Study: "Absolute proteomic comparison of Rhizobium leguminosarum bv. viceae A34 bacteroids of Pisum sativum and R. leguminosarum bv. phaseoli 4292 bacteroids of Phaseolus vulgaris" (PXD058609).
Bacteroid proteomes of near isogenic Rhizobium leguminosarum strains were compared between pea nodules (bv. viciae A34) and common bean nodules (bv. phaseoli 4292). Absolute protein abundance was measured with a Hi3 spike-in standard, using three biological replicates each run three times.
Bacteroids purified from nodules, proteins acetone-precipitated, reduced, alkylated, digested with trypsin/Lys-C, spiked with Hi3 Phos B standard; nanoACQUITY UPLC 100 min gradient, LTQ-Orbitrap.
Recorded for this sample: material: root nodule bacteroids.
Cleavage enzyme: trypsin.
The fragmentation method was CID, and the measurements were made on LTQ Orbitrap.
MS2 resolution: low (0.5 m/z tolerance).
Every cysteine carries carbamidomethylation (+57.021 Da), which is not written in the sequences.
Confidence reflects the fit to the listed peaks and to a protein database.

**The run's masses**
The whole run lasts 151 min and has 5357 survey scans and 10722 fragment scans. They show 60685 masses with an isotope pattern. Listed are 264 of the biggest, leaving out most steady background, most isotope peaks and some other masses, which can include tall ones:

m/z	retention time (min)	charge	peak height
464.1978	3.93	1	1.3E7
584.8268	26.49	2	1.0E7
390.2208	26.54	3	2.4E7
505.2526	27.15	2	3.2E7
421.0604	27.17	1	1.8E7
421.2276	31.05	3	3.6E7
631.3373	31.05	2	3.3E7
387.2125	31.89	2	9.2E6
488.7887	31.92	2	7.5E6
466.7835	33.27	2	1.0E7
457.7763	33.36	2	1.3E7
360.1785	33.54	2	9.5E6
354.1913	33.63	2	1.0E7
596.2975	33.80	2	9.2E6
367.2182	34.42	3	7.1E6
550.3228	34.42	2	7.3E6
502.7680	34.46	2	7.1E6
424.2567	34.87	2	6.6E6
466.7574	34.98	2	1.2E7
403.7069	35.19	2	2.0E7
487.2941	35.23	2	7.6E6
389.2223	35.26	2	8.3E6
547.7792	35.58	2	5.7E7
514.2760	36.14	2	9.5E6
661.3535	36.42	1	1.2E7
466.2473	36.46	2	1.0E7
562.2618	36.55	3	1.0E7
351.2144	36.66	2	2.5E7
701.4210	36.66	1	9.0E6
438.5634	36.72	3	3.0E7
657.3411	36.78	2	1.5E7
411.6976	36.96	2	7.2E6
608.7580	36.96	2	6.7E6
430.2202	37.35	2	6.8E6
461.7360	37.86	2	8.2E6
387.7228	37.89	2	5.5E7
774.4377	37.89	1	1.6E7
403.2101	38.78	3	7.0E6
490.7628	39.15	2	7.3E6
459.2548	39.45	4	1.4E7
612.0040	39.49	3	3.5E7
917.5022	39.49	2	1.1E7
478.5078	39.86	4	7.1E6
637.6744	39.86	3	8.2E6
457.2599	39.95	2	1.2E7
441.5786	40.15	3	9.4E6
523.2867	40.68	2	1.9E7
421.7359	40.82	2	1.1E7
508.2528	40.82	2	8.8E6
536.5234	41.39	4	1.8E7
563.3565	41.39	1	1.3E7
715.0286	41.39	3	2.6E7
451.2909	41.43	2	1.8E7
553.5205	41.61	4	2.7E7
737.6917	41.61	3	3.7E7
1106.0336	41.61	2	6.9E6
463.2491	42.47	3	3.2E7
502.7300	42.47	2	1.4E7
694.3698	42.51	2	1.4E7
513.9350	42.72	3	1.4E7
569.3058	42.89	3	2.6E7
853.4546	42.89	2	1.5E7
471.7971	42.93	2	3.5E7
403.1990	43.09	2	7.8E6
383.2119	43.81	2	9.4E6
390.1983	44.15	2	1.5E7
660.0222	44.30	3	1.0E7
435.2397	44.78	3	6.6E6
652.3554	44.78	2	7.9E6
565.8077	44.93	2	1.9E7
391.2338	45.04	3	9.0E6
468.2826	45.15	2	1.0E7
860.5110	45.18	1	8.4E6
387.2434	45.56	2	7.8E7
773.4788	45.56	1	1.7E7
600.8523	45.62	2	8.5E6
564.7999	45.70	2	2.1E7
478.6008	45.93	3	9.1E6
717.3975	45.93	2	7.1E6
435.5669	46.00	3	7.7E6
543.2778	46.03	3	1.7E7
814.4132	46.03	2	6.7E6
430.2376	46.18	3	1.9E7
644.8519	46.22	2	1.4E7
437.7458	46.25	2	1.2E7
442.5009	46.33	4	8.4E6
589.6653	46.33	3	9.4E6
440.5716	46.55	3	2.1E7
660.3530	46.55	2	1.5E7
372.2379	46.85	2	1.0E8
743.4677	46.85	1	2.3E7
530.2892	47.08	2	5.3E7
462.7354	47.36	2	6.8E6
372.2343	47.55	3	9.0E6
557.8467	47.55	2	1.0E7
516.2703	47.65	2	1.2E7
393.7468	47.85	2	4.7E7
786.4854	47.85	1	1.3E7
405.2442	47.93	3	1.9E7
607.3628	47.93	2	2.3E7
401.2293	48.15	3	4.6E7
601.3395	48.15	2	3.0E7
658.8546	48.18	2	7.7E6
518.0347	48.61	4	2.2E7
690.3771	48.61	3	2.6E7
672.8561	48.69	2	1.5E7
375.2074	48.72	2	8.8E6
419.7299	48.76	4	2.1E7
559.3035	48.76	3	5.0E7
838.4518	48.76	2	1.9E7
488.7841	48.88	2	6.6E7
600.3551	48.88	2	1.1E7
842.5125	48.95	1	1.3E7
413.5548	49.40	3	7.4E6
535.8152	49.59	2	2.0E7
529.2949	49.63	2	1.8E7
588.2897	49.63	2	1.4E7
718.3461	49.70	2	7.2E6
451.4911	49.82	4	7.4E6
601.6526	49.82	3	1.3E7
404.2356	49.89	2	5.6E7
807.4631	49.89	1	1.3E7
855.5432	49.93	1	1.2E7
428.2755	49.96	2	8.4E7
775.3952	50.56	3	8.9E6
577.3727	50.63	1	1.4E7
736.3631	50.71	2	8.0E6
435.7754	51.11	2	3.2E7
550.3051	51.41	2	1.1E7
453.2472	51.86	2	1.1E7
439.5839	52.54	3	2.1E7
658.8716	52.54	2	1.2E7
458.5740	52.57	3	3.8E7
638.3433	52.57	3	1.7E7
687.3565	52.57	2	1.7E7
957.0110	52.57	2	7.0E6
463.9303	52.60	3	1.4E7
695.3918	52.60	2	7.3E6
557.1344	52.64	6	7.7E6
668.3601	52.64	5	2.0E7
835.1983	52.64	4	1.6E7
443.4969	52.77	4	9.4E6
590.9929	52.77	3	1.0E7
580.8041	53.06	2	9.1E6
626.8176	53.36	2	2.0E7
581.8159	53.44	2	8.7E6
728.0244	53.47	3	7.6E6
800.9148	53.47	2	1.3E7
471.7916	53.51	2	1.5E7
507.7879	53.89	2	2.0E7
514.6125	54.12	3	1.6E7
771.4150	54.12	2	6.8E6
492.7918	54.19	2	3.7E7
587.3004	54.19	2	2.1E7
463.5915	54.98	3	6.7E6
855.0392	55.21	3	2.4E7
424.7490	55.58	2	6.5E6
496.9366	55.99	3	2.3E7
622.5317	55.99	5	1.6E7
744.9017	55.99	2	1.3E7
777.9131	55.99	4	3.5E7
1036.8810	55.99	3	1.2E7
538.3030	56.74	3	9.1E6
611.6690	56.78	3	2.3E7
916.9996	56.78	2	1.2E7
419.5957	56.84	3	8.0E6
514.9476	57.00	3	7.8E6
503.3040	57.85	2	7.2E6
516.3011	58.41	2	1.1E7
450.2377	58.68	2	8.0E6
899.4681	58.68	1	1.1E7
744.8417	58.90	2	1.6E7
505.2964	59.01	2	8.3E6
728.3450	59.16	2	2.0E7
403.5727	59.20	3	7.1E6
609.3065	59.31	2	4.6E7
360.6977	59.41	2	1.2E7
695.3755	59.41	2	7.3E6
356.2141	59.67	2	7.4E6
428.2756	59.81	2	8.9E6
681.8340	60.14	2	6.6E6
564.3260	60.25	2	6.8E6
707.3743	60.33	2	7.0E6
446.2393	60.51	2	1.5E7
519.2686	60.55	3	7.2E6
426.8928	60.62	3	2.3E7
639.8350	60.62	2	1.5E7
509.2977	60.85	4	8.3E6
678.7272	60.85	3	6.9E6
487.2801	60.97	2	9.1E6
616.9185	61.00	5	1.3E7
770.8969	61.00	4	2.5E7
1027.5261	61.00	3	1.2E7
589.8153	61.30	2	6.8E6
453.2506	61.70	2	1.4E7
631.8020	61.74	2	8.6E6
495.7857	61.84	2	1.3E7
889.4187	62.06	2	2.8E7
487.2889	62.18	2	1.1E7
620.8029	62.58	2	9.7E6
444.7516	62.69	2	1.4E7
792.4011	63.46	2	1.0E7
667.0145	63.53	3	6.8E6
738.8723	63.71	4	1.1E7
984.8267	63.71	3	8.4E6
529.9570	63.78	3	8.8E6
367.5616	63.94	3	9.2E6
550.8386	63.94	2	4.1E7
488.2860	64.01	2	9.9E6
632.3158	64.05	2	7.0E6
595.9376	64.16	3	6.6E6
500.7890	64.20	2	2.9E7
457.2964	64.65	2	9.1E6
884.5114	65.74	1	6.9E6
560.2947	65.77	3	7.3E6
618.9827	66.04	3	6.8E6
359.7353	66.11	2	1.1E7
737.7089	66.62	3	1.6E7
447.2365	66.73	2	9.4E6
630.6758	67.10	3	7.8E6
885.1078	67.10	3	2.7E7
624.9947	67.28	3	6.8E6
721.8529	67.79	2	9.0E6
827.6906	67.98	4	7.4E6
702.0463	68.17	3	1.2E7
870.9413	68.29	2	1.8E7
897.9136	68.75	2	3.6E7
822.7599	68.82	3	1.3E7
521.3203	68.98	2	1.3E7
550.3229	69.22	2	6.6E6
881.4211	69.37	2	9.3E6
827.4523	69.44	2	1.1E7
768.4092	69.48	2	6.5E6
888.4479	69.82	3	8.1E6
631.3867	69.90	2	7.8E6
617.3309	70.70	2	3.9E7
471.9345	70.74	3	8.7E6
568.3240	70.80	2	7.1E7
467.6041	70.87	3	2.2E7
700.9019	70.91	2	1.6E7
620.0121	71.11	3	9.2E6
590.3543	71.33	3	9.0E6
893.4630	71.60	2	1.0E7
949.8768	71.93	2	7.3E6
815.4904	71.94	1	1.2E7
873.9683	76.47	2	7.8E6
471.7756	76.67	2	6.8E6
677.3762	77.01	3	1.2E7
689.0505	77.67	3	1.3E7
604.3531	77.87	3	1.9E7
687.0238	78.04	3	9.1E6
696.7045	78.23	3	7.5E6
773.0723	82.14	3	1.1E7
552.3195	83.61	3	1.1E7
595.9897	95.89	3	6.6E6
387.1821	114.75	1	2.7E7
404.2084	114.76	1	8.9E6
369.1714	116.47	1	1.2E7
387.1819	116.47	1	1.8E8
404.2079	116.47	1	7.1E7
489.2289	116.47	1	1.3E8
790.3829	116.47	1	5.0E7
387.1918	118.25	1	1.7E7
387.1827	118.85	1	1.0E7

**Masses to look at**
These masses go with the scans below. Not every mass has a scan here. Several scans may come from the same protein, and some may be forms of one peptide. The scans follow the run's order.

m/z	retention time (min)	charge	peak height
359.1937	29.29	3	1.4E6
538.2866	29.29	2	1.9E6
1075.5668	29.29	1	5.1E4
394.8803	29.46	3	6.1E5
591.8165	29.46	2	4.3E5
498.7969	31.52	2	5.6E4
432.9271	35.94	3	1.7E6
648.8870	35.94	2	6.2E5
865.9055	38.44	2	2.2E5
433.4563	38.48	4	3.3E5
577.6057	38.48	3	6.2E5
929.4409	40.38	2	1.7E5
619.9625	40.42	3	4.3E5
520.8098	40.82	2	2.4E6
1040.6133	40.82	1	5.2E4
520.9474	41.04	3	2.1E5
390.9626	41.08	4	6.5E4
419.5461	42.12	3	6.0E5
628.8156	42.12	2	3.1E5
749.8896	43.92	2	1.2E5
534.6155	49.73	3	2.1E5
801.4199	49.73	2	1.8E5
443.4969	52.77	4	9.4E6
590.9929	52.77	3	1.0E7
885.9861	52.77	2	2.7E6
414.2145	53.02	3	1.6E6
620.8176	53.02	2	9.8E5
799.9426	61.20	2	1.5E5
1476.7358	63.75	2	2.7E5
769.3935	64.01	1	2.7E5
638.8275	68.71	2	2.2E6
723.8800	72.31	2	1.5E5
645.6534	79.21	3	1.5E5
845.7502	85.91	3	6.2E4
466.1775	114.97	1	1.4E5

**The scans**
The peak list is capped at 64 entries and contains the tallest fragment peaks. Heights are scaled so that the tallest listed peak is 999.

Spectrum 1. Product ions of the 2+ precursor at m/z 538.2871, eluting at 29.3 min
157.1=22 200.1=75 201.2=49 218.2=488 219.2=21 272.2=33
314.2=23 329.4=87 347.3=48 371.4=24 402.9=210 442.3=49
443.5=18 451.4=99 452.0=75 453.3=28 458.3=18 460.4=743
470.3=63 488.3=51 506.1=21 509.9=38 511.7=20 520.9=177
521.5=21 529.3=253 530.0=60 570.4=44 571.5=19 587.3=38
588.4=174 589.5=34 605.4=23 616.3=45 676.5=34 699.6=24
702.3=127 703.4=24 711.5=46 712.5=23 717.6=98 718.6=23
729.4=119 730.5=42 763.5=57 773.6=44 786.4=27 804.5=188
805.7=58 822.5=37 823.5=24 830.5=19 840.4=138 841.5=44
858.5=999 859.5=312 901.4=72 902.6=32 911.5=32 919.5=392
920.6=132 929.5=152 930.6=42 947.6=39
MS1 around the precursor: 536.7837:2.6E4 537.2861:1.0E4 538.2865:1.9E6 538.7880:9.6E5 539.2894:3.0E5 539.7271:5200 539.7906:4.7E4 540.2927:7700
Likeliest peptide: GVDSEKIEAK (99%)
Assignments: b(2)+ = 157.1; y(2)-H2O+ = 200.1; y(2)+ = 218.2; b(3)+ = 272.2; y(3)+ = 347.3; y(7)++ = 402.9; y(4)-H2O+ = 442.3; y(8)-H2O++ = 451.4; y(4)+ or y(8)++ = 460.4; b(5)-H2O+ = 470.3; b(5)+ = 488.3; y(9)++ = 509.9; p-H2O++ = 529.3; y(5)-H2O+ = 570.4; y(5)-H2O+ isotope = 571.5; y(5)+ = 588.4; y(5)+ isotope = 589.5; b(6)+ = 616.3; y(6)+ = 717.6; y(6)+ isotope = 718.6; b(7)+ = 729.4; b(7)+ isotope = 730.5; y(7)-H2O+ = 786.4; y(7)+ = 804.5; y(7)+ isotope = 805.7; b(8)-H2O+ = 840.4; b(8)+ = 858.5; b(8)+ isotope = 859.5; b(9)-H2O+ = 911.5; y(8)+ = 919.5; y(8)+ isotope = 920.6; b(9)+ = 929.5; b(9)+ isotope = 930.6

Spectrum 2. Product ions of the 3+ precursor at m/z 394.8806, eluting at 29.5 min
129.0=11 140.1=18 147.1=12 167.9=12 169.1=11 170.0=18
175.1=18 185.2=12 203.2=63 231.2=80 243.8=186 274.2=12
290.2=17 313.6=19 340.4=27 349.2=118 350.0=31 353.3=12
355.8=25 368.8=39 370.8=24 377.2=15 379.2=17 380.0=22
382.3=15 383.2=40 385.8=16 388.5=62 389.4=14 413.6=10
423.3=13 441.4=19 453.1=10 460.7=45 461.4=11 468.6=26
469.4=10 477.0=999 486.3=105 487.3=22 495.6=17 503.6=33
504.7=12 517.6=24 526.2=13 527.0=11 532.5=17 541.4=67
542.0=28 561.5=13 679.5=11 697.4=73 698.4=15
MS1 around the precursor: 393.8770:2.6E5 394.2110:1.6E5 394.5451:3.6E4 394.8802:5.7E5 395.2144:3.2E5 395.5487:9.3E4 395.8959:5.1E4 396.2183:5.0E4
Likeliest peptide: TEARPAAPVDR (99%)
Assignments: a(2)+ = 203.2; b(2)+ = 231.2; y(4)++ = 243.8; b(7)-H2O++ = 340.4; b(7)++ = 349.2; y(9)++ = 477.0; y(4)+ = 486.3; y(4)+ isotope = 487.3; y(10)++ = 541.4; b(7)+ = 697.4; b(7)+ isotope = 698.4

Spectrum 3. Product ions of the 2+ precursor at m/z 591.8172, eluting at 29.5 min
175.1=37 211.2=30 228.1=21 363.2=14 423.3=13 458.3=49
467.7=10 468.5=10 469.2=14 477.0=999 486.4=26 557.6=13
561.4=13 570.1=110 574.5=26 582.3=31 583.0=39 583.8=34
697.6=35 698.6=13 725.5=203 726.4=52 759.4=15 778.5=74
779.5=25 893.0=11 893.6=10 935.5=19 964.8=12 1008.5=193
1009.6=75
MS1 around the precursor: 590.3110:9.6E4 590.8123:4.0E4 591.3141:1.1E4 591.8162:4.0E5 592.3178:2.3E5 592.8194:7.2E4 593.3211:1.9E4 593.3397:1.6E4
The same neutral mass as scan 2, in a different charge state and at about the same time. Shared peaks include scan 2's b(7)+, y(4)+ and y(9)++.
Likeliest peptide: TEARPAAPVDR (99%)
Assignments: y(1)+ = 175.1; b(4)+ = 458.3; y(9)++ = 477.0; y(4)+ = 486.4; p-H2O++ = 583.0; b(7)+ = 697.6; b(7)+ isotope = 698.6; y(7)+ = 725.5; y(7)+ isotope = 726.4; b(9)+ = 893.6; b(10)+ = 1008.5; b(10)+ isotope = 1009.6

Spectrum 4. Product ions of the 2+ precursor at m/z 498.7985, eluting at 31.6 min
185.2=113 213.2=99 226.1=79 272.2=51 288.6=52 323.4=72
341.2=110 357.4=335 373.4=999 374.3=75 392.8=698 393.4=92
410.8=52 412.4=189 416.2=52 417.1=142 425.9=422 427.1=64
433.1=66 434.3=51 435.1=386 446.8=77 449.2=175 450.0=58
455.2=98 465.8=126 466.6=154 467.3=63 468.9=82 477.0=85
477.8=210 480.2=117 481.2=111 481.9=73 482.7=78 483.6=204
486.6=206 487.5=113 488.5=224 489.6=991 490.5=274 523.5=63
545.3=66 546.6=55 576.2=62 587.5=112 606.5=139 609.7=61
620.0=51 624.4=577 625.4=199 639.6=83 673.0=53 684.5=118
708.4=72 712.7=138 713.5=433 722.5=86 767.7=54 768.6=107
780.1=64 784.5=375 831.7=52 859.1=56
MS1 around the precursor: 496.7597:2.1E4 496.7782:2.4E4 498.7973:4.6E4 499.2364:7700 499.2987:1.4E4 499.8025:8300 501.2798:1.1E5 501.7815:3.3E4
Likeliest peptide: VIAPKDPTR (80%)
Assignments: a(2)+ = 185.2; b(2)+ = 213.2; y(6)++ = 357.4; y(3)+ = 373.4; y(3)+ isotope = 374.3; y(7)++ = 392.8; y(4)+ = 488.5; p-H2O++ = 489.6; b(6)-H2O+ = 606.5; b(6)+ = 624.4; b(6)+ isotope = 625.4; y(6)+ = 713.5; y(7)+ = 784.5

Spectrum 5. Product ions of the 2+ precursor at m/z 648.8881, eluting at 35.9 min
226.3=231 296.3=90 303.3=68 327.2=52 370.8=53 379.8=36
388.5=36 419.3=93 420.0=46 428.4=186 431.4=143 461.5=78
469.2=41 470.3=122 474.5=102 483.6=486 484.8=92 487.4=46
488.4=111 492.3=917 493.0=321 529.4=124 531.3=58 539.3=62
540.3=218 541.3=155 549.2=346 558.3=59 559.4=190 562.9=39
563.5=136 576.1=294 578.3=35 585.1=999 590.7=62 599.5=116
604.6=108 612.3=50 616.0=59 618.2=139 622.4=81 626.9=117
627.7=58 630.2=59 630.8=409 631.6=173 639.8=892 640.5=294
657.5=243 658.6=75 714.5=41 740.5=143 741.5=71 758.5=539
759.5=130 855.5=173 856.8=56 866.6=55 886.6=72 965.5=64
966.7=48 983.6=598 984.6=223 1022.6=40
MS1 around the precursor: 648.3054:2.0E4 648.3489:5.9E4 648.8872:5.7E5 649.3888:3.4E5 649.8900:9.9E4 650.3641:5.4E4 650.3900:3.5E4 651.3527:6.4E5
Likeliest peptide: VTLPKTPERQK (99%)
Assignments: b(3)-H2O+ = 296.3; y(6)++ = 379.8; y(3)+ = 431.4; y(8)++ = 492.3; b(5)+ = 539.3; y(9)++ = 549.2; b(10)++ = 576.1; y(10)++ = 599.5; b(6)-H2O+ = 622.4; p-H2O++ = 639.8; b(6)+ = 640.5; y(5)+ = 657.5; y(5)+ isotope = 658.6; y(6)-H2O+ = 740.5; y(6)+ = 758.5; y(6)+ isotope = 759.5; b(8)+ = 866.6; y(7)+ = 886.6; y(8)+ = 983.6; y(8)+ isotope = 984.6; b(9)+ = 1022.6

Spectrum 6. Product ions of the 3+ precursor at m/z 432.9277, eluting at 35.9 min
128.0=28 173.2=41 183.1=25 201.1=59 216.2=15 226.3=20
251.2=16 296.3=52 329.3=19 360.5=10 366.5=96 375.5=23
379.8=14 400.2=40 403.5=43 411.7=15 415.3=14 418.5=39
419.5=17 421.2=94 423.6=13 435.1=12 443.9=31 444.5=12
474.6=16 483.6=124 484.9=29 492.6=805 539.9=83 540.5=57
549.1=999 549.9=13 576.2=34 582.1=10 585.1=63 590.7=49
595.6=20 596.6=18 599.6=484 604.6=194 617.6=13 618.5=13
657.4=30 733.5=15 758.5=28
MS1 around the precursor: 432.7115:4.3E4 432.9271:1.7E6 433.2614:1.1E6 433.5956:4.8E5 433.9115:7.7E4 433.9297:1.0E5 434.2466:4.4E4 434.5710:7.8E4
The same neutral mass as scan 5, at another charge and at about the same time. The peaks in common include scan 5's b(10)++, y(5)+, y(6)+, y(8)++, y(9)++ and y(10)++.
Likeliest peptide: VTLPKTPERQK (99%)
Assignments: a(2)+ = 173.2; b(2)-H2O+ = 183.1; b(2)+ = 201.1; y(9)+++ = 366.5; y(7)++ = 443.9; y(8)-H2O++ or y(8)-NH3++ = 483.6; y(8)++ = 492.6; y(9)-H2O++ = 539.9; y(9)++ = 549.1; b(10)++ = 576.2; y(10)++ = 599.6; y(5)+ = 657.4; y(6)+ = 758.5

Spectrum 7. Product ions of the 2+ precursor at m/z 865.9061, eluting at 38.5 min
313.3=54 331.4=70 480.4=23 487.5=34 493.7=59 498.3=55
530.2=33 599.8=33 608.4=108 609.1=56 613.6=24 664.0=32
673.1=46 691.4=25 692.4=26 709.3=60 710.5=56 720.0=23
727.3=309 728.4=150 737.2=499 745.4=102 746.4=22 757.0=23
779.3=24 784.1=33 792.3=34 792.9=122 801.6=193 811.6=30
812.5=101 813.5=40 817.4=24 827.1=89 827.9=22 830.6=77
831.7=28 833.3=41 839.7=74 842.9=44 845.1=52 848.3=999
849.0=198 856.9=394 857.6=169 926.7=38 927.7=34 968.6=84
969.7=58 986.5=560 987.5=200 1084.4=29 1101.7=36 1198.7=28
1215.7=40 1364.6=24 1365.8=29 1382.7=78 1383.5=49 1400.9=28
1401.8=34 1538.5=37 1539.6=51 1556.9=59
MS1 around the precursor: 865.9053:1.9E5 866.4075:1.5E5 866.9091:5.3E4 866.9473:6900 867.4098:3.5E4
Likeliest peptide: EEKENDYYLSERR (98%)
Assignments: y(2)-H2O+ = 313.3; y(2)+ = 331.4; b(4)-H2O+ = 498.3; y(9)++ = 608.4; b(5)-NH3+ = 613.6; y(10)++ = 673.1; b(6)-H2O+ = 727.3; y(11)++ = 737.2; b(6)+ = 745.4; b(6)+ isotope = 746.4; y(12)++ = 801.6; p-H2O++ = 856.9; y(7)-H2O+ = 968.6; y(7)+ = 986.5; y(7)+ isotope = 987.5; y(8)+ = 1101.7; y(9)-NH3+ = 1198.7; y(9)+ = 1215.7; b(11)-H2O+ = 1382.7; b(11)-H2O+ isotope = 1383.5; b(11)+ = 1400.9; b(12)+ = 1556.9

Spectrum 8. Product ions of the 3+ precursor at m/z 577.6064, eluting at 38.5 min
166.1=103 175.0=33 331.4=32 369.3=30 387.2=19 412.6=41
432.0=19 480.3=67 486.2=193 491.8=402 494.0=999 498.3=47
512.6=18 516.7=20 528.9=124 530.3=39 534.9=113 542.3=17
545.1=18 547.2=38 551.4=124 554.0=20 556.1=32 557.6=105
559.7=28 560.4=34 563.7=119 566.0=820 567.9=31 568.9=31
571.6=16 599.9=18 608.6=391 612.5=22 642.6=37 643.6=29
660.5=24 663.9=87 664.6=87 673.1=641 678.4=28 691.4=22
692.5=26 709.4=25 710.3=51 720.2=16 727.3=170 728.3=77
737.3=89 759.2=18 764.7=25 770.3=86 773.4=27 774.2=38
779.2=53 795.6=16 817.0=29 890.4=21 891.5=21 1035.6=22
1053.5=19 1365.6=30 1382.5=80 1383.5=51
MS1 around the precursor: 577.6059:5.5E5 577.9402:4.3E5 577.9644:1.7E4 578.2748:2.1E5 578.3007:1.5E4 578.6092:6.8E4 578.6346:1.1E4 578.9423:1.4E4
The same neutral mass as scan 7, in a different charge state and at about the same time. Recurring here: that scan's y(2)+, y(9)++, y(10)++ and y(11)++.
Likeliest peptide: EEKENDYYLSERR (99%)
Assignments: y(2)++ = 166.1; y(1)+ = 175.0; y(2)+ = 331.4; b(3)-H2O+ = 369.3; b(3)+ = 387.2; y(6)++ = 412.6; y(11)+++ = 491.8; y(7)++ = 494.0; b(4)-H2O+ = 498.3; y(12)-H2O+++ or y(12)-NH3+++ = 528.9; y(4)-NH3+ = 530.3; y(12)+++ = 534.9; y(4)+ = 547.2; y(8)++ = 551.4; y(9)++ = 608.6; y(5)+ = 660.5; y(10)-H2O++ = 663.9; y(10)++ = 673.1; b(6)-H2O+ = 727.3; b(6)-H2O+ isotope = 728.3; y(11)++ = 737.3; b(12)-NH3++ or b(12)-H2O++ = 770.3; b(12)++ = 779.2; b(7)-H2O+ = 890.4; b(11)-H2O+ = 1382.5

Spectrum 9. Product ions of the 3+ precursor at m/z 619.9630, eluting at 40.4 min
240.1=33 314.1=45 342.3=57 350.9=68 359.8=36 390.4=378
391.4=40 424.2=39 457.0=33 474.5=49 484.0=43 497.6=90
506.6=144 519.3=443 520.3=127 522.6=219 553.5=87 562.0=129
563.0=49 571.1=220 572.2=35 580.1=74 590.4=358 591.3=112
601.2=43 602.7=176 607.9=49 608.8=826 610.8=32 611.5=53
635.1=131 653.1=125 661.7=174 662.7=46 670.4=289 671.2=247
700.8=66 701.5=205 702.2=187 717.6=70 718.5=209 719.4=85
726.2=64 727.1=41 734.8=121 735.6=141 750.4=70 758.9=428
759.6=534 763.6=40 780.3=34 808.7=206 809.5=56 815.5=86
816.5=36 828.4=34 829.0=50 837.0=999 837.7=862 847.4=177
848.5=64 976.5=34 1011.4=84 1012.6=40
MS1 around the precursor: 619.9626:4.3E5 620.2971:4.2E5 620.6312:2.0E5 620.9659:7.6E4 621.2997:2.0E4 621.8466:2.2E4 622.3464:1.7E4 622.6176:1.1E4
Likeliest peptide: GQGVDSRDPVEQAEGSAR (99%)
Assignments: b(4)+ = 342.3; y(7)++ = 359.8; y(4)+ = 390.4; y(4)+ isotope = 391.4; y(8)++ = 424.2; b(9)++ = 457.0; b(10)++ or y(14)+++ = 506.6; y(5)+ = 519.3; y(5)+ isotope = 520.3; y(10)++ = 522.6; b(11)-H2O++ = 562.0; b(11)++ or y(11)-H2O++ = 571.1; y(11)++ = 580.1; y(6)+ = 590.4; y(6)+ isotope = 591.3; b(12)++ = 635.1; b(13)++ = 670.4; y(13)++ or y(7)-NH3+ = 701.5; y(7)+ = 718.5; y(7)+ isotope = 719.4; b(14)++ = 734.8; y(14)++ = 758.9; b(15)++ = 763.6; y(15)++ = 808.7; b(8)+ = 815.5; b(8)+ isotope = 816.5; y(16)++ = 837.0; y(8)+ = 847.4; y(8)+ isotope = 848.5

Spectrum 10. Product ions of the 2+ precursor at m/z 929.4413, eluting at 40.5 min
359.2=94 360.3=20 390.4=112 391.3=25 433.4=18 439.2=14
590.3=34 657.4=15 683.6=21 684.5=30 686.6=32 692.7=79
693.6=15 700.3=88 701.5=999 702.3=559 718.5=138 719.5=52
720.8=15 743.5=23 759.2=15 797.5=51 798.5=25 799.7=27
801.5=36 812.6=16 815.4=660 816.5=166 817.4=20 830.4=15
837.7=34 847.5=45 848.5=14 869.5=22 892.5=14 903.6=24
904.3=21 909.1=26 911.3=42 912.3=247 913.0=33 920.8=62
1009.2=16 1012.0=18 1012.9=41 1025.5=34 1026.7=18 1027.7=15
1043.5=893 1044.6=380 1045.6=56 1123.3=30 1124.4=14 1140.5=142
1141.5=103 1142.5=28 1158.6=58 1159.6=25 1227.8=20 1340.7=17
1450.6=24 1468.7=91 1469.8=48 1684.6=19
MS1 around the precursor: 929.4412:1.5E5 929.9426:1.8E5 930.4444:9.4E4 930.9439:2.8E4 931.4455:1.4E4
Same neutral mass as scan 9, at another charge and at about the same time. Recurring here: scan 9's b(8)+, y(4)+, y(6)+, y(7)+ and y(8)+.
Likeliest peptide: GQGVDSRDPVEQAEGSAR (99%)
Assignments: y(4)+ = 390.4; y(4)+ isotope = 391.3; y(6)+ = 590.3; b(7)+ = 700.3; y(13)++ = 701.5; y(7)+ = 718.5; y(7)+ isotope = 719.5; b(8)-H2O+ = 797.5; b(8)+ = 815.4; b(8)+ isotope = 816.5; y(8)+ = 847.5; y(8)+ isotope = 848.5; b(9)+ = 912.3; y(10)-H2O+ = 1025.5; y(10)+ = 1043.5; y(10)+ isotope = 1044.6; b(11)+ = 1140.5; b(11)+ isotope = 1141.5; y(11)+ = 1158.6; y(11)+ isotope = 1159.6; b(14)-H2O+ = 1450.6; b(14)+ = 1468.7; b(14)+ isotope = 1469.8

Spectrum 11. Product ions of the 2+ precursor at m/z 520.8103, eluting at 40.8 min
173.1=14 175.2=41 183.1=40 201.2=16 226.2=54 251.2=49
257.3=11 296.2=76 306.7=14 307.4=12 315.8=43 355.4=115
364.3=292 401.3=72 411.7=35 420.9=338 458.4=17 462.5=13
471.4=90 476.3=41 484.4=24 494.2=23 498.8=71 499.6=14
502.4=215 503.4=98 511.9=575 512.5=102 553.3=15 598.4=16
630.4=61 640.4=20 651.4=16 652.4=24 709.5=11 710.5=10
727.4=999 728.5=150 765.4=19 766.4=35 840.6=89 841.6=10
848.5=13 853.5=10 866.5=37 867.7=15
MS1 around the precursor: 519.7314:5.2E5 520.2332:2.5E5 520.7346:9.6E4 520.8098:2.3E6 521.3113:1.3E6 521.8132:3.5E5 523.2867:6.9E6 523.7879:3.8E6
Compared with scan 6, the neutral mass is about 256.16 Da lighter. Shifted by that mass, divided by the ion's charge: that scan's y(5)+ to 401.3 (y(3)+ here), y(6)+ to 502.4 (y(4)+ here), y(7)++ to 315.8 (y(5)++ here), y(8)++ to 364.3 (y(6)++ here), y(9)++ to 420.9 (y(7)++ here).
Likeliest peptide: VTLPKTPER (99%)
Assignments: y(1)+ = 175.2; b(2)-H2O+ = 183.1; b(3)-H2O+ = 296.2; y(5)++ = 315.8; y(6)-H2O++ = 355.4; y(6)++ = 364.3; y(3)+ = 401.3; y(7)++ = 420.9; y(8)++ = 471.4; y(4)-H2O+ = 484.4; y(4)+ = 502.4; y(4)+ isotope = 503.4; p-H2O++ = 511.9; y(5)+ = 630.4; b(6)+ = 640.4; y(6)+ = 727.4; y(6)+ isotope = 728.5; y(7)+ = 840.6; y(7)+ isotope = 841.6; b(8)+ = 866.5; b(8)+ isotope = 867.7

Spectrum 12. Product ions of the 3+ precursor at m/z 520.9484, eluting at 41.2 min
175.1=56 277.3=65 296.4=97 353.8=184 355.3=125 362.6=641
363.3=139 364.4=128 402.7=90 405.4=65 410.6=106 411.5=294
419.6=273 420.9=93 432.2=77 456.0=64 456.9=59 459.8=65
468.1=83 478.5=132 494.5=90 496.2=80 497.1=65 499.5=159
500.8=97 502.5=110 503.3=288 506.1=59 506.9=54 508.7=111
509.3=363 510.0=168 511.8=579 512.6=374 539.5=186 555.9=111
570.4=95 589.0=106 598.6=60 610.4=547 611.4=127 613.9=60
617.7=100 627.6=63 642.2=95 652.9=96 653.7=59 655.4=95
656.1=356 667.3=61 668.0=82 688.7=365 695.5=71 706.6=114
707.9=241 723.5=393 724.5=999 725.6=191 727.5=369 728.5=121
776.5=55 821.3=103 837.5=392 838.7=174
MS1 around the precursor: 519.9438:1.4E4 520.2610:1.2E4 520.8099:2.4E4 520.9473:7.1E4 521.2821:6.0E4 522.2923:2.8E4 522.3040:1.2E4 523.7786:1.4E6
Likeliest peptide: RLGPDALNPGSQAHK (99%)
Assignments: y(3)+ = 355.3; b(7)++ or y(7)++ = 362.6; b(8)++ or y(8)++ = 419.6; b(9)++ = 468.1; y(10)++ = 511.8; b(5)+ = 539.5; y(5)+ = 570.4; b(6)+ = 610.4; b(6)+ isotope = 611.4; b(14)++ = 707.9; b(7)+ = 723.5; y(7)+ = 724.5; y(7)+ isotope = 725.6; b(8)+ = 837.5; b(8)+ isotope = 838.7

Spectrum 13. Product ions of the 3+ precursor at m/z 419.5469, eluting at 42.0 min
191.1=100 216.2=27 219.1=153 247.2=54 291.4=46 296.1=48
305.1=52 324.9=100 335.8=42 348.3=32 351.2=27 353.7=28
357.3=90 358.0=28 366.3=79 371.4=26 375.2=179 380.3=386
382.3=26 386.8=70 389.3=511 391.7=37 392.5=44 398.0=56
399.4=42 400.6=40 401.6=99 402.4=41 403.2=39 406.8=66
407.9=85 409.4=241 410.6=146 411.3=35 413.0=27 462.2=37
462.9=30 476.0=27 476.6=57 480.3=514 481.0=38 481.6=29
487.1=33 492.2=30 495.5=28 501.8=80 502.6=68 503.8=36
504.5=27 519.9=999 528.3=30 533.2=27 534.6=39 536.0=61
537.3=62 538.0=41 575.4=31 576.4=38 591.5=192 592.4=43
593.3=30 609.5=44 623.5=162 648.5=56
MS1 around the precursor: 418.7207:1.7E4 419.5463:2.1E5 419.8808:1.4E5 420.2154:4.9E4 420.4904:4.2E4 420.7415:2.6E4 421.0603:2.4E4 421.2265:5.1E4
Likeliest peptide: AFSRM[Oxidation]PAAFSR (99%)
Assignments: a(2)+ = 191.1; b(2)+ = 219.1; y(6)++ = 324.9; b(7)-H2O++ = 380.3; b(7)++ = 389.3; y(3)+ = 409.4; y(4)+ = 480.3; y(9)++ = 519.9; b(5)+ = 609.5; y(6)+ = 648.5

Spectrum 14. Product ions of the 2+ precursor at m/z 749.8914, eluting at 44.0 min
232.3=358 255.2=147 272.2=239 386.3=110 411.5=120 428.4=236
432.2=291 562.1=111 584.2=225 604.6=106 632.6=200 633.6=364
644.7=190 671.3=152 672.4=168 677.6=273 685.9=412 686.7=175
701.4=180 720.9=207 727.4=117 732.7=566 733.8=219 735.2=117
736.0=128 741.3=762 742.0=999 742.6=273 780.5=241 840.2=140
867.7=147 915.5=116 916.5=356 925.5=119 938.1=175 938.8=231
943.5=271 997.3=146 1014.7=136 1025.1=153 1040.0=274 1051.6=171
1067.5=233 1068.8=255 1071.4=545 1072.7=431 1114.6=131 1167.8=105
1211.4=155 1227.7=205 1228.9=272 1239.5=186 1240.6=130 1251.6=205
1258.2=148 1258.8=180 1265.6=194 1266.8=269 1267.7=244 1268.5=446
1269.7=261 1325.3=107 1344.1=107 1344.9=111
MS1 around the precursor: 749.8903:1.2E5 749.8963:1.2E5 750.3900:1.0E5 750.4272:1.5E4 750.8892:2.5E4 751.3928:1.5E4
Likeliest peptide: RDNVVSPVAEAEGR (90%)
Assignments: y(2)+ = 232.3; b(2)-NH3+ = 255.2; b(2)+ = 272.2; b(3)+ = 386.3; y(4)+ = 432.2; b(5)+ = 584.2; y(6)+ = 632.6; b(6)+ = 671.3; p-H2O++ = 741.3; b(8)+ = 867.7; y(9)+ = 915.5; b(9)+ = 938.8; y(10)+ = 1014.7; b(10)+ = 1067.5; y(12)+ = 1227.7

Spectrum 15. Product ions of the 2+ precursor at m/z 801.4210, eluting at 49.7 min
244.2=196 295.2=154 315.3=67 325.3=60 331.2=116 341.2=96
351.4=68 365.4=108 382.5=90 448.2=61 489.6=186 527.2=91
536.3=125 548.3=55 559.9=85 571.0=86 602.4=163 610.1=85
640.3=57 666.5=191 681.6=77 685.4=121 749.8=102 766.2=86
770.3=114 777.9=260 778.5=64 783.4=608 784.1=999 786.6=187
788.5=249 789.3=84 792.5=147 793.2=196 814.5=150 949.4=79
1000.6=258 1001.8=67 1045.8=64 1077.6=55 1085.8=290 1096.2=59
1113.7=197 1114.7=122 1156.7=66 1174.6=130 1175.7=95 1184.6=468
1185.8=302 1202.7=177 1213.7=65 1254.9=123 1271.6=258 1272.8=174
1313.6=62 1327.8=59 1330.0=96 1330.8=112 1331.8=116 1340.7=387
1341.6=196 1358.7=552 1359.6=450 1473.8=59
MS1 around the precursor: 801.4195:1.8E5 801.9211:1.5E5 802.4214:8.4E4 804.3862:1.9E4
Likeliest peptide: AISREQEWIASSPK (99%)
Assignments: y(2)+ or a(3)+ = 244.2; y(3)+ = 331.2; y(6)+ = 602.4; b(6)+ = 685.4; y(13)++ = 766.2; y(7)+ = 788.5; y(7)+ isotope = 789.3; p-H2O++ = 792.5; b(7)+ = 814.5; b(8)+ = 1000.6; y(9)+ = 1045.8; b(9)+ = 1113.7; b(9)+ isotope = 1114.7; y(10)+ = 1174.6; y(10)+ isotope = 1175.7; b(10)+ = 1184.6; b(11)+ = 1271.6; y(11)-NH3+ = 1313.6; y(11)+ = 1330.8; y(11)+ isotope = 1331.8; b(12)-H2O+ = 1340.7; b(12)-H2O+ isotope = 1341.6; b(12)+ = 1358.7; b(12)+ isotope = 1359.6

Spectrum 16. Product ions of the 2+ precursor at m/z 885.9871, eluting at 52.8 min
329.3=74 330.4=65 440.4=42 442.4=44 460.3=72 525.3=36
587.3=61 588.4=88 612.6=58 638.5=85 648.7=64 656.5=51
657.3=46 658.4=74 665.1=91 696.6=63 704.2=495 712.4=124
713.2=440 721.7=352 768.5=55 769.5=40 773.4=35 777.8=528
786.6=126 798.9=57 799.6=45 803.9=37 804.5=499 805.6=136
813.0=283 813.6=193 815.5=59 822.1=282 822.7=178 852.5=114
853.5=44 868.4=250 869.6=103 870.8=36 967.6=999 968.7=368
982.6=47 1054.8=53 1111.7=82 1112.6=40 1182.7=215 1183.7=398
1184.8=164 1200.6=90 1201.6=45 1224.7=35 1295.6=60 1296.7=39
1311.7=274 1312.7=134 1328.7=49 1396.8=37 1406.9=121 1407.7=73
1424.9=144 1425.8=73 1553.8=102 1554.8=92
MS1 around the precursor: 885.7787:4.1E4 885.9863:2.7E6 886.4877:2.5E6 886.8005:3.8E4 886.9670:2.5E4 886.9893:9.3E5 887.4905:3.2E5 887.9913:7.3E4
Relative to scan 1, this peptide measures about 695.40 Da heavier. Recurring here: that scan's y(5)+ and y(7)+. Shifted by that mass: scan 1's b(2)+ to 852.5 (b(8)+ here), b(3)+ to 967.6 (b(9)+ here), b(5)+ to 1183.7 (b(11)+ here), b(6)+ to 1311.7 (b(12)+ here), b(7)+ to 1424.9 (b(13)+ here).
Likeliest peptide: SLELPRGVDSEKIEAK (99%)
Assignments: y(3)-H2O+ = 329.3; y(4)-H2O+ = 442.4; y(4)+ = 460.3; y(5)+ = 588.4; y(12)++ = 665.1; b(6)+ = 696.6; y(13)-H2O++ = 712.4; b(13)++ = 713.2; y(13)++ = 721.7; b(14)++ = 777.8; y(7)+ = 804.5; y(7)+ isotope = 805.6; b(15)++ = 813.0; b(8)+ = 852.5; b(8)+ isotope = 853.5; b(9)+ = 967.6; b(9)+ isotope = 968.7; b(11)+ = 1183.7; b(11)+ isotope = 1184.8; b(12)+ = 1311.7; b(12)+ isotope = 1312.7; y(12)+ = 1328.7; a(13)+ = 1396.8; b(13)-H2O+ = 1406.9; b(13)+ = 1424.9; b(13)+ isotope = 1425.8; b(14)+ = 1553.8; b(14)+ isotope = 1554.8

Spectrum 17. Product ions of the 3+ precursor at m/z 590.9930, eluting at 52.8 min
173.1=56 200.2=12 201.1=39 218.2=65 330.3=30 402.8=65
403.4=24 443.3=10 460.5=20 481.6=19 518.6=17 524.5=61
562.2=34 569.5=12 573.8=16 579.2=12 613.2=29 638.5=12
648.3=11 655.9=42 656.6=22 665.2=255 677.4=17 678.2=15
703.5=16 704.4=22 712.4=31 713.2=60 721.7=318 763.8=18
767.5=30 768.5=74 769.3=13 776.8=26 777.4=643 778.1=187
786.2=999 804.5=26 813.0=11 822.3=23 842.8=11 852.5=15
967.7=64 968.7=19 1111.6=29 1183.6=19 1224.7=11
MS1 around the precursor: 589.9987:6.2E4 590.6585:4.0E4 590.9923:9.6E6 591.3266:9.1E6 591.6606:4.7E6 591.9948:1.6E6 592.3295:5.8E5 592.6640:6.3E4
Same neutral mass as scan 16, in a different charge state and at about the same time. Shared peaks include that scan's b(9)+, b(14)++, y(7)+, y(12)++ and y(13)++.
Likeliest peptide: SLELPRGVDSEKIEAK (99%)
Assignments: a(2)+ = 173.1; y(2)+ = 218.2; y(7)++ = 402.8; y(14)+++ = 524.5; y(15)+++ = 562.2; y(12)-H2O++ = 655.9; y(12)++ = 665.2; y(13)++ = 721.7; b(14)-H2O++ = 768.5; b(14)++ = 777.4; y(14)++ = 786.2; y(7)+ = 804.5; b(9)+ = 967.7; b(9)+ isotope = 968.7

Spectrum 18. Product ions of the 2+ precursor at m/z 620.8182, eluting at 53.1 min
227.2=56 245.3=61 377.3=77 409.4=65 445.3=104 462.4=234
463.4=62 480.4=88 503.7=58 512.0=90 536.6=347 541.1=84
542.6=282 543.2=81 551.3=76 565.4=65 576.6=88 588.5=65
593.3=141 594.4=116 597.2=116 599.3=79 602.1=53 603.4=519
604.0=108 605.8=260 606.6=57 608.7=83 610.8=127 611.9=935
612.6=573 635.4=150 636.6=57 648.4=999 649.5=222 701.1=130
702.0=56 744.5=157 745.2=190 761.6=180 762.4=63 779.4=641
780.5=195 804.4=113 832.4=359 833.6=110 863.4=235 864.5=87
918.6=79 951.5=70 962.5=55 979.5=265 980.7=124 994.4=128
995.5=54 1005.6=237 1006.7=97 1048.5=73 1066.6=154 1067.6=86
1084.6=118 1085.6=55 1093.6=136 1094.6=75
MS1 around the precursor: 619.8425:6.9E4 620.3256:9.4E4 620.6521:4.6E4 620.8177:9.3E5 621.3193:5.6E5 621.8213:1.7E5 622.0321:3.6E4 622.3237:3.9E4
Against scan 13, this peptide measures about 16.00 Da lighter. Recurring here: that scan's y(3)+, y(4)+ and y(6)+. Moved by the same mass, divided by the ion's charge: scan 13's b(5)+ to 593.3, y(9)++ to 512.0.
Likeliest peptide: AFSRMPAAFSR (99%)
Assignments: y(2)-NH3+ = 245.3; y(3)+ = 409.4; b(4)-NH3+ = 445.3; b(4)+ = 462.4; b(4)+ isotope = 463.4; y(4)+ = 480.4; y(9)++ = 512.0; y(5)+ = 551.3; a(5)+ = 565.4; b(5)+ = 593.3; p-H2O++ = 611.9; y(6)+ = 648.4; y(6)+ isotope = 649.5; y(7)+ = 779.4; y(7)+ isotope = 780.5; a(8)+ = 804.4; b(8)+ = 832.4; b(8)+ isotope = 833.6; y(8)-NH3+ = 918.6; a(9)+ = 951.5; b(9)-NH3+ = 962.5; b(9)+ = 979.5; b(9)+ isotope = 980.7; b(10)-H2O+ = 1048.5; b(10)+ = 1066.6; b(10)+ isotope = 1067.6

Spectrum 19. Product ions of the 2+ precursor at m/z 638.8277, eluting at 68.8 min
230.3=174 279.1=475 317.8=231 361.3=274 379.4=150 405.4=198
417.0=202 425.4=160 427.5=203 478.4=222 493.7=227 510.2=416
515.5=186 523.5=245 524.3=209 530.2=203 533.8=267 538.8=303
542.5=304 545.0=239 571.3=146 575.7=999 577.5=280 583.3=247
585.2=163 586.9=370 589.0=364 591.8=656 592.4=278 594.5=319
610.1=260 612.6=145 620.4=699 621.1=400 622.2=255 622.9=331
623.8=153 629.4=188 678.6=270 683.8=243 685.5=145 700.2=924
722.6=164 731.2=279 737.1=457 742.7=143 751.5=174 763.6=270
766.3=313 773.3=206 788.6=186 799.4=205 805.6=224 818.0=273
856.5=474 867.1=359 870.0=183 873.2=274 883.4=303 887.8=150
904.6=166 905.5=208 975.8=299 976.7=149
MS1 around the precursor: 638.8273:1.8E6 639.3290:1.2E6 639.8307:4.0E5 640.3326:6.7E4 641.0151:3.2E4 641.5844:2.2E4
Likeliest peptide: GMLAVDLVESDK (98%)
Assignments: y(10)++ = 545.0; y(5)+ = 577.5; b(7)+ = 700.2; b(8)+ = 799.4; y(7)+ = 805.6; y(8)+ = 904.6

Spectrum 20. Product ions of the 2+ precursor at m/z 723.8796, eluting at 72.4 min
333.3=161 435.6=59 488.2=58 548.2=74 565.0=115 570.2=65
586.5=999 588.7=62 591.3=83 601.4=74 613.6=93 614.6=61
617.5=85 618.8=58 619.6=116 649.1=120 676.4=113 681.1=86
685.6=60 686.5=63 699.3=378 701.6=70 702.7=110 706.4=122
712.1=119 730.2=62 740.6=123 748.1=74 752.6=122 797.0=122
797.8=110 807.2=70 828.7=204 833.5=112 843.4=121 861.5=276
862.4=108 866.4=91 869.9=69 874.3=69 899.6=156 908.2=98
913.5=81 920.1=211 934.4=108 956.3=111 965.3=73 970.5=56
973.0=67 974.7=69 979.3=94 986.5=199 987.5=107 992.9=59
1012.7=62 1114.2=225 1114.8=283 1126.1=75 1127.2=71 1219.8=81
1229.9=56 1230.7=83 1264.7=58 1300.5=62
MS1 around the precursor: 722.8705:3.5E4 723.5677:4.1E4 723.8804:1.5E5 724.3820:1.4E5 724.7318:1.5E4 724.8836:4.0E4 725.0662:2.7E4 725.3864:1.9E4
Likeliest peptide: AFELSAELPGVDAK (99%)
Assignments: y(3)+ = 333.3; b(5)+ = 548.2; y(6)+ = 586.5; a(6)+ = 591.3; b(6)-H2O+ = 601.4; b(6)+ = 619.6; y(7)+ = 699.3; y(8)+ = 828.7; b(8)-H2O+ = 843.4; b(8)+ = 861.5; b(8)+ isotope = 862.4; y(9)+ = 899.6; y(10)+ = 986.5; y(10)+ isotope = 987.5; b(11)+ = 1114.8; b(12)+ = 1229.9; b(13)+ = 1300.5

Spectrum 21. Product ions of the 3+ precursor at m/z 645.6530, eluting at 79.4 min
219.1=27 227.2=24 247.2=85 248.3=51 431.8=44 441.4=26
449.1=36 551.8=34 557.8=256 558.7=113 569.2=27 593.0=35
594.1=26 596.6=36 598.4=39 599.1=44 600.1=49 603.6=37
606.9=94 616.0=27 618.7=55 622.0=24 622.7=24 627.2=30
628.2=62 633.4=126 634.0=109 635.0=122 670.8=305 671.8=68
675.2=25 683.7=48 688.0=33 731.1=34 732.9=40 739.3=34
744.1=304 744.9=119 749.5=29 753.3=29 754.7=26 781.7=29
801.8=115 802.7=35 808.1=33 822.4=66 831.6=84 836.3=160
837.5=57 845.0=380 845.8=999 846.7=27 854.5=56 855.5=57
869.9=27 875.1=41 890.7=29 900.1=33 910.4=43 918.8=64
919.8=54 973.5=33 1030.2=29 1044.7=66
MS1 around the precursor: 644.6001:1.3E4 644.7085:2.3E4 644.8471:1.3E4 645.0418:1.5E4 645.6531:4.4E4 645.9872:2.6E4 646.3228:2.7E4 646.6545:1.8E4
Likeliest peptide: VFSDFGSPSIFDRAFSR (80%)
Assignments: a(2)+ = 219.1; b(2)+ = 247.2; b(4)+ = 449.1; y(15)-H2O+++ = 557.8; y(10)++ = 598.4; y(12)++ = 670.8; y(13)++ = 744.1; y(14)++ = 801.8; y(15)-NH3++ or y(15)-H2O++ = 836.3; y(15)++ = 845.0

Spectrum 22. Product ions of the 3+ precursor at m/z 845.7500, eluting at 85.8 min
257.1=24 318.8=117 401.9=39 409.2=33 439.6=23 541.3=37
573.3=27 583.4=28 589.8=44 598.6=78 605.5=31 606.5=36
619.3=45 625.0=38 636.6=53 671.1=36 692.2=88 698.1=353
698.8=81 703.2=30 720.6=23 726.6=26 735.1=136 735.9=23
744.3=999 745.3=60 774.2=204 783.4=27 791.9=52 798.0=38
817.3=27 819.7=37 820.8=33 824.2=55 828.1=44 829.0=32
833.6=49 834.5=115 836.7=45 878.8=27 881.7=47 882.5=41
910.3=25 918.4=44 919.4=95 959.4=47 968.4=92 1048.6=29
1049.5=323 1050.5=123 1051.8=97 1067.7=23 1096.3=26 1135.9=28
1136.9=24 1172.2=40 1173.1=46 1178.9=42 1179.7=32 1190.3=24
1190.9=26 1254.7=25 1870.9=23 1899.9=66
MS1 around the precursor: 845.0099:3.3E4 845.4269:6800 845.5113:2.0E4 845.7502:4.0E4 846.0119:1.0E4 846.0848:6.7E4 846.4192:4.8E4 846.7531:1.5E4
Likeliest peptide: SEIDRVFSDFGSPSIFDRAFSR (90%)
Assignments: y(5)++ = 318.8; y(3)+ = 409.2; a(5)+ = 573.3; b(5)-H2O+ = 583.4; y(5)-NH3+ = 619.3; y(18)+++ = 698.1; y(13)-H2O++ = 735.1; y(13)++ = 744.3; y(20)+++ = 774.2; b(15)++ = 819.7; y(16)++ = 918.4; y(17)++ = 968.4; b(9)+ = 1049.5; b(9)+ isotope = 1050.5; b(21)-H2O++ = 1172.2; b(17)+ = 1899.9

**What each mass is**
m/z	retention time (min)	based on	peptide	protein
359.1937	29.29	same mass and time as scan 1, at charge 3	GVDSEKIEAK	Hsp20 family protein (A0A444IER4)
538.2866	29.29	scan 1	GVDSEKIEAK	Hsp20 family protein (A0A444IER4)
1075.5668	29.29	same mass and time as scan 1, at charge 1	GVDSEKIEAK	Hsp20 family protein (A0A444IER4)
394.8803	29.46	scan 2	TEARPAAPVDR	Hsp20 family protein (A0A444IER4)
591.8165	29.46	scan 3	TEARPAAPVDR	Hsp20 family protein (A0A444IER4)
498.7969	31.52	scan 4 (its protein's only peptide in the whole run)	VIAPKDPTR (uncertain)	NADH-ubiquinone oxidoreductase (A0A444I3F1), if the peptide is right (rests on one peptide)
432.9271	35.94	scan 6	VTLPKTPERQK	Hsp20 family protein (A0A444IER4)
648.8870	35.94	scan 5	VTLPKTPERQK	Hsp20 family protein (A0A444IER4)
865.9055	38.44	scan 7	EEKENDYYLSERR	Hsp20 family protein (A0A444IER4)
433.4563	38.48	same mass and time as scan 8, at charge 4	EEKENDYYLSERR	Hsp20 family protein (A0A444IER4)
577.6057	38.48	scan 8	EEKENDYYLSERR	Hsp20 family protein (A0A444IER4)
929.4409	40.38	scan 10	GQGVDSRDPVEQAEGSAR	thiM
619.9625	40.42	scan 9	GQGVDSRDPVEQAEGSAR	thiM
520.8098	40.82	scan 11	VTLPKTPER	Hsp20 family protein (A0A444IER4)
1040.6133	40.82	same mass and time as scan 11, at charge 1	VTLPKTPER	Hsp20 family protein (A0A444IER4)
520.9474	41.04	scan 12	RLGPDALNPGSQAHK	ettA
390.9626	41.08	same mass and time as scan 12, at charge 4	RLGPDALNPGSQAHK	ettA
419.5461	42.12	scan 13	AFSRM[Oxidation]PAAFSR	Hsp20 family protein (A0A444IER4)
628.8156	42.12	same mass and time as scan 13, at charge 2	AFSRM[Oxidation]PAAFSR	Hsp20 family protein (A0A444IER4)
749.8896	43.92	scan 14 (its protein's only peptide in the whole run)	RDNVVSPVAEAEGR	NAD dependent epimerase/dehydratase family protein (A0A2Z4YHK3) (rests on one peptide)
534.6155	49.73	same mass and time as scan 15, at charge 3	AISREQEWIASSPK	ettA
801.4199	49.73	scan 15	AISREQEWIASSPK	ettA
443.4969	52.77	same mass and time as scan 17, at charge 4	SLELPRGVDSEKIEAK	Hsp20 family protein (A0A444IER4)
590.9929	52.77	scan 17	SLELPRGVDSEKIEAK	Hsp20 family protein (A0A444IER4)
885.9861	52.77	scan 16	SLELPRGVDSEKIEAK	Hsp20 family protein (A0A444IER4)
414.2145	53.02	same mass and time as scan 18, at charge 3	AFSRMPAAFSR	Hsp20 family protein (A0A444IER4)
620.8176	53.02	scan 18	AFSRMPAAFSR	Hsp20 family protein (A0A444IER4)
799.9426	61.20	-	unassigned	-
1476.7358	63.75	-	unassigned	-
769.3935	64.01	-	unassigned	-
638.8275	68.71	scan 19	GMLAVDLVESDK	Hsp20 family protein (A0A444IER4)
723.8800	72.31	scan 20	AFELSAELPGVDAK	Hsp20 family protein (A0A444IER4)
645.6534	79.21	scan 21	VFSDFGSPSIFDRAFSR (uncertain)	Hsp20 family protein (A0A444IER4), if the peptide is right
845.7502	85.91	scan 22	SEIDRVFSDFGSPSIFDRAFSR	Hsp20 family protein (A0A444IER4)
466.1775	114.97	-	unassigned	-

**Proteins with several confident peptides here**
- Scans 1, 2, 3, 5, 6, 7, 8, 11, 13, 16, 17, 18, 19, 20 and 22: 10 peptides of Hsp20 family protein (GUK36_31675, A0A444IER4). These scans cover residues 34-44, 53-107, 129-141, 148-163 and 171-181 of its 191 residues. Scan 21 may belong here too.
- Scans 12 and 15: 2 peptides of Energy-dependent translational throttle protein EttA (ettA, A0A179BY51). These scans cover residues 262-275 and 531-545 of its 549 residues.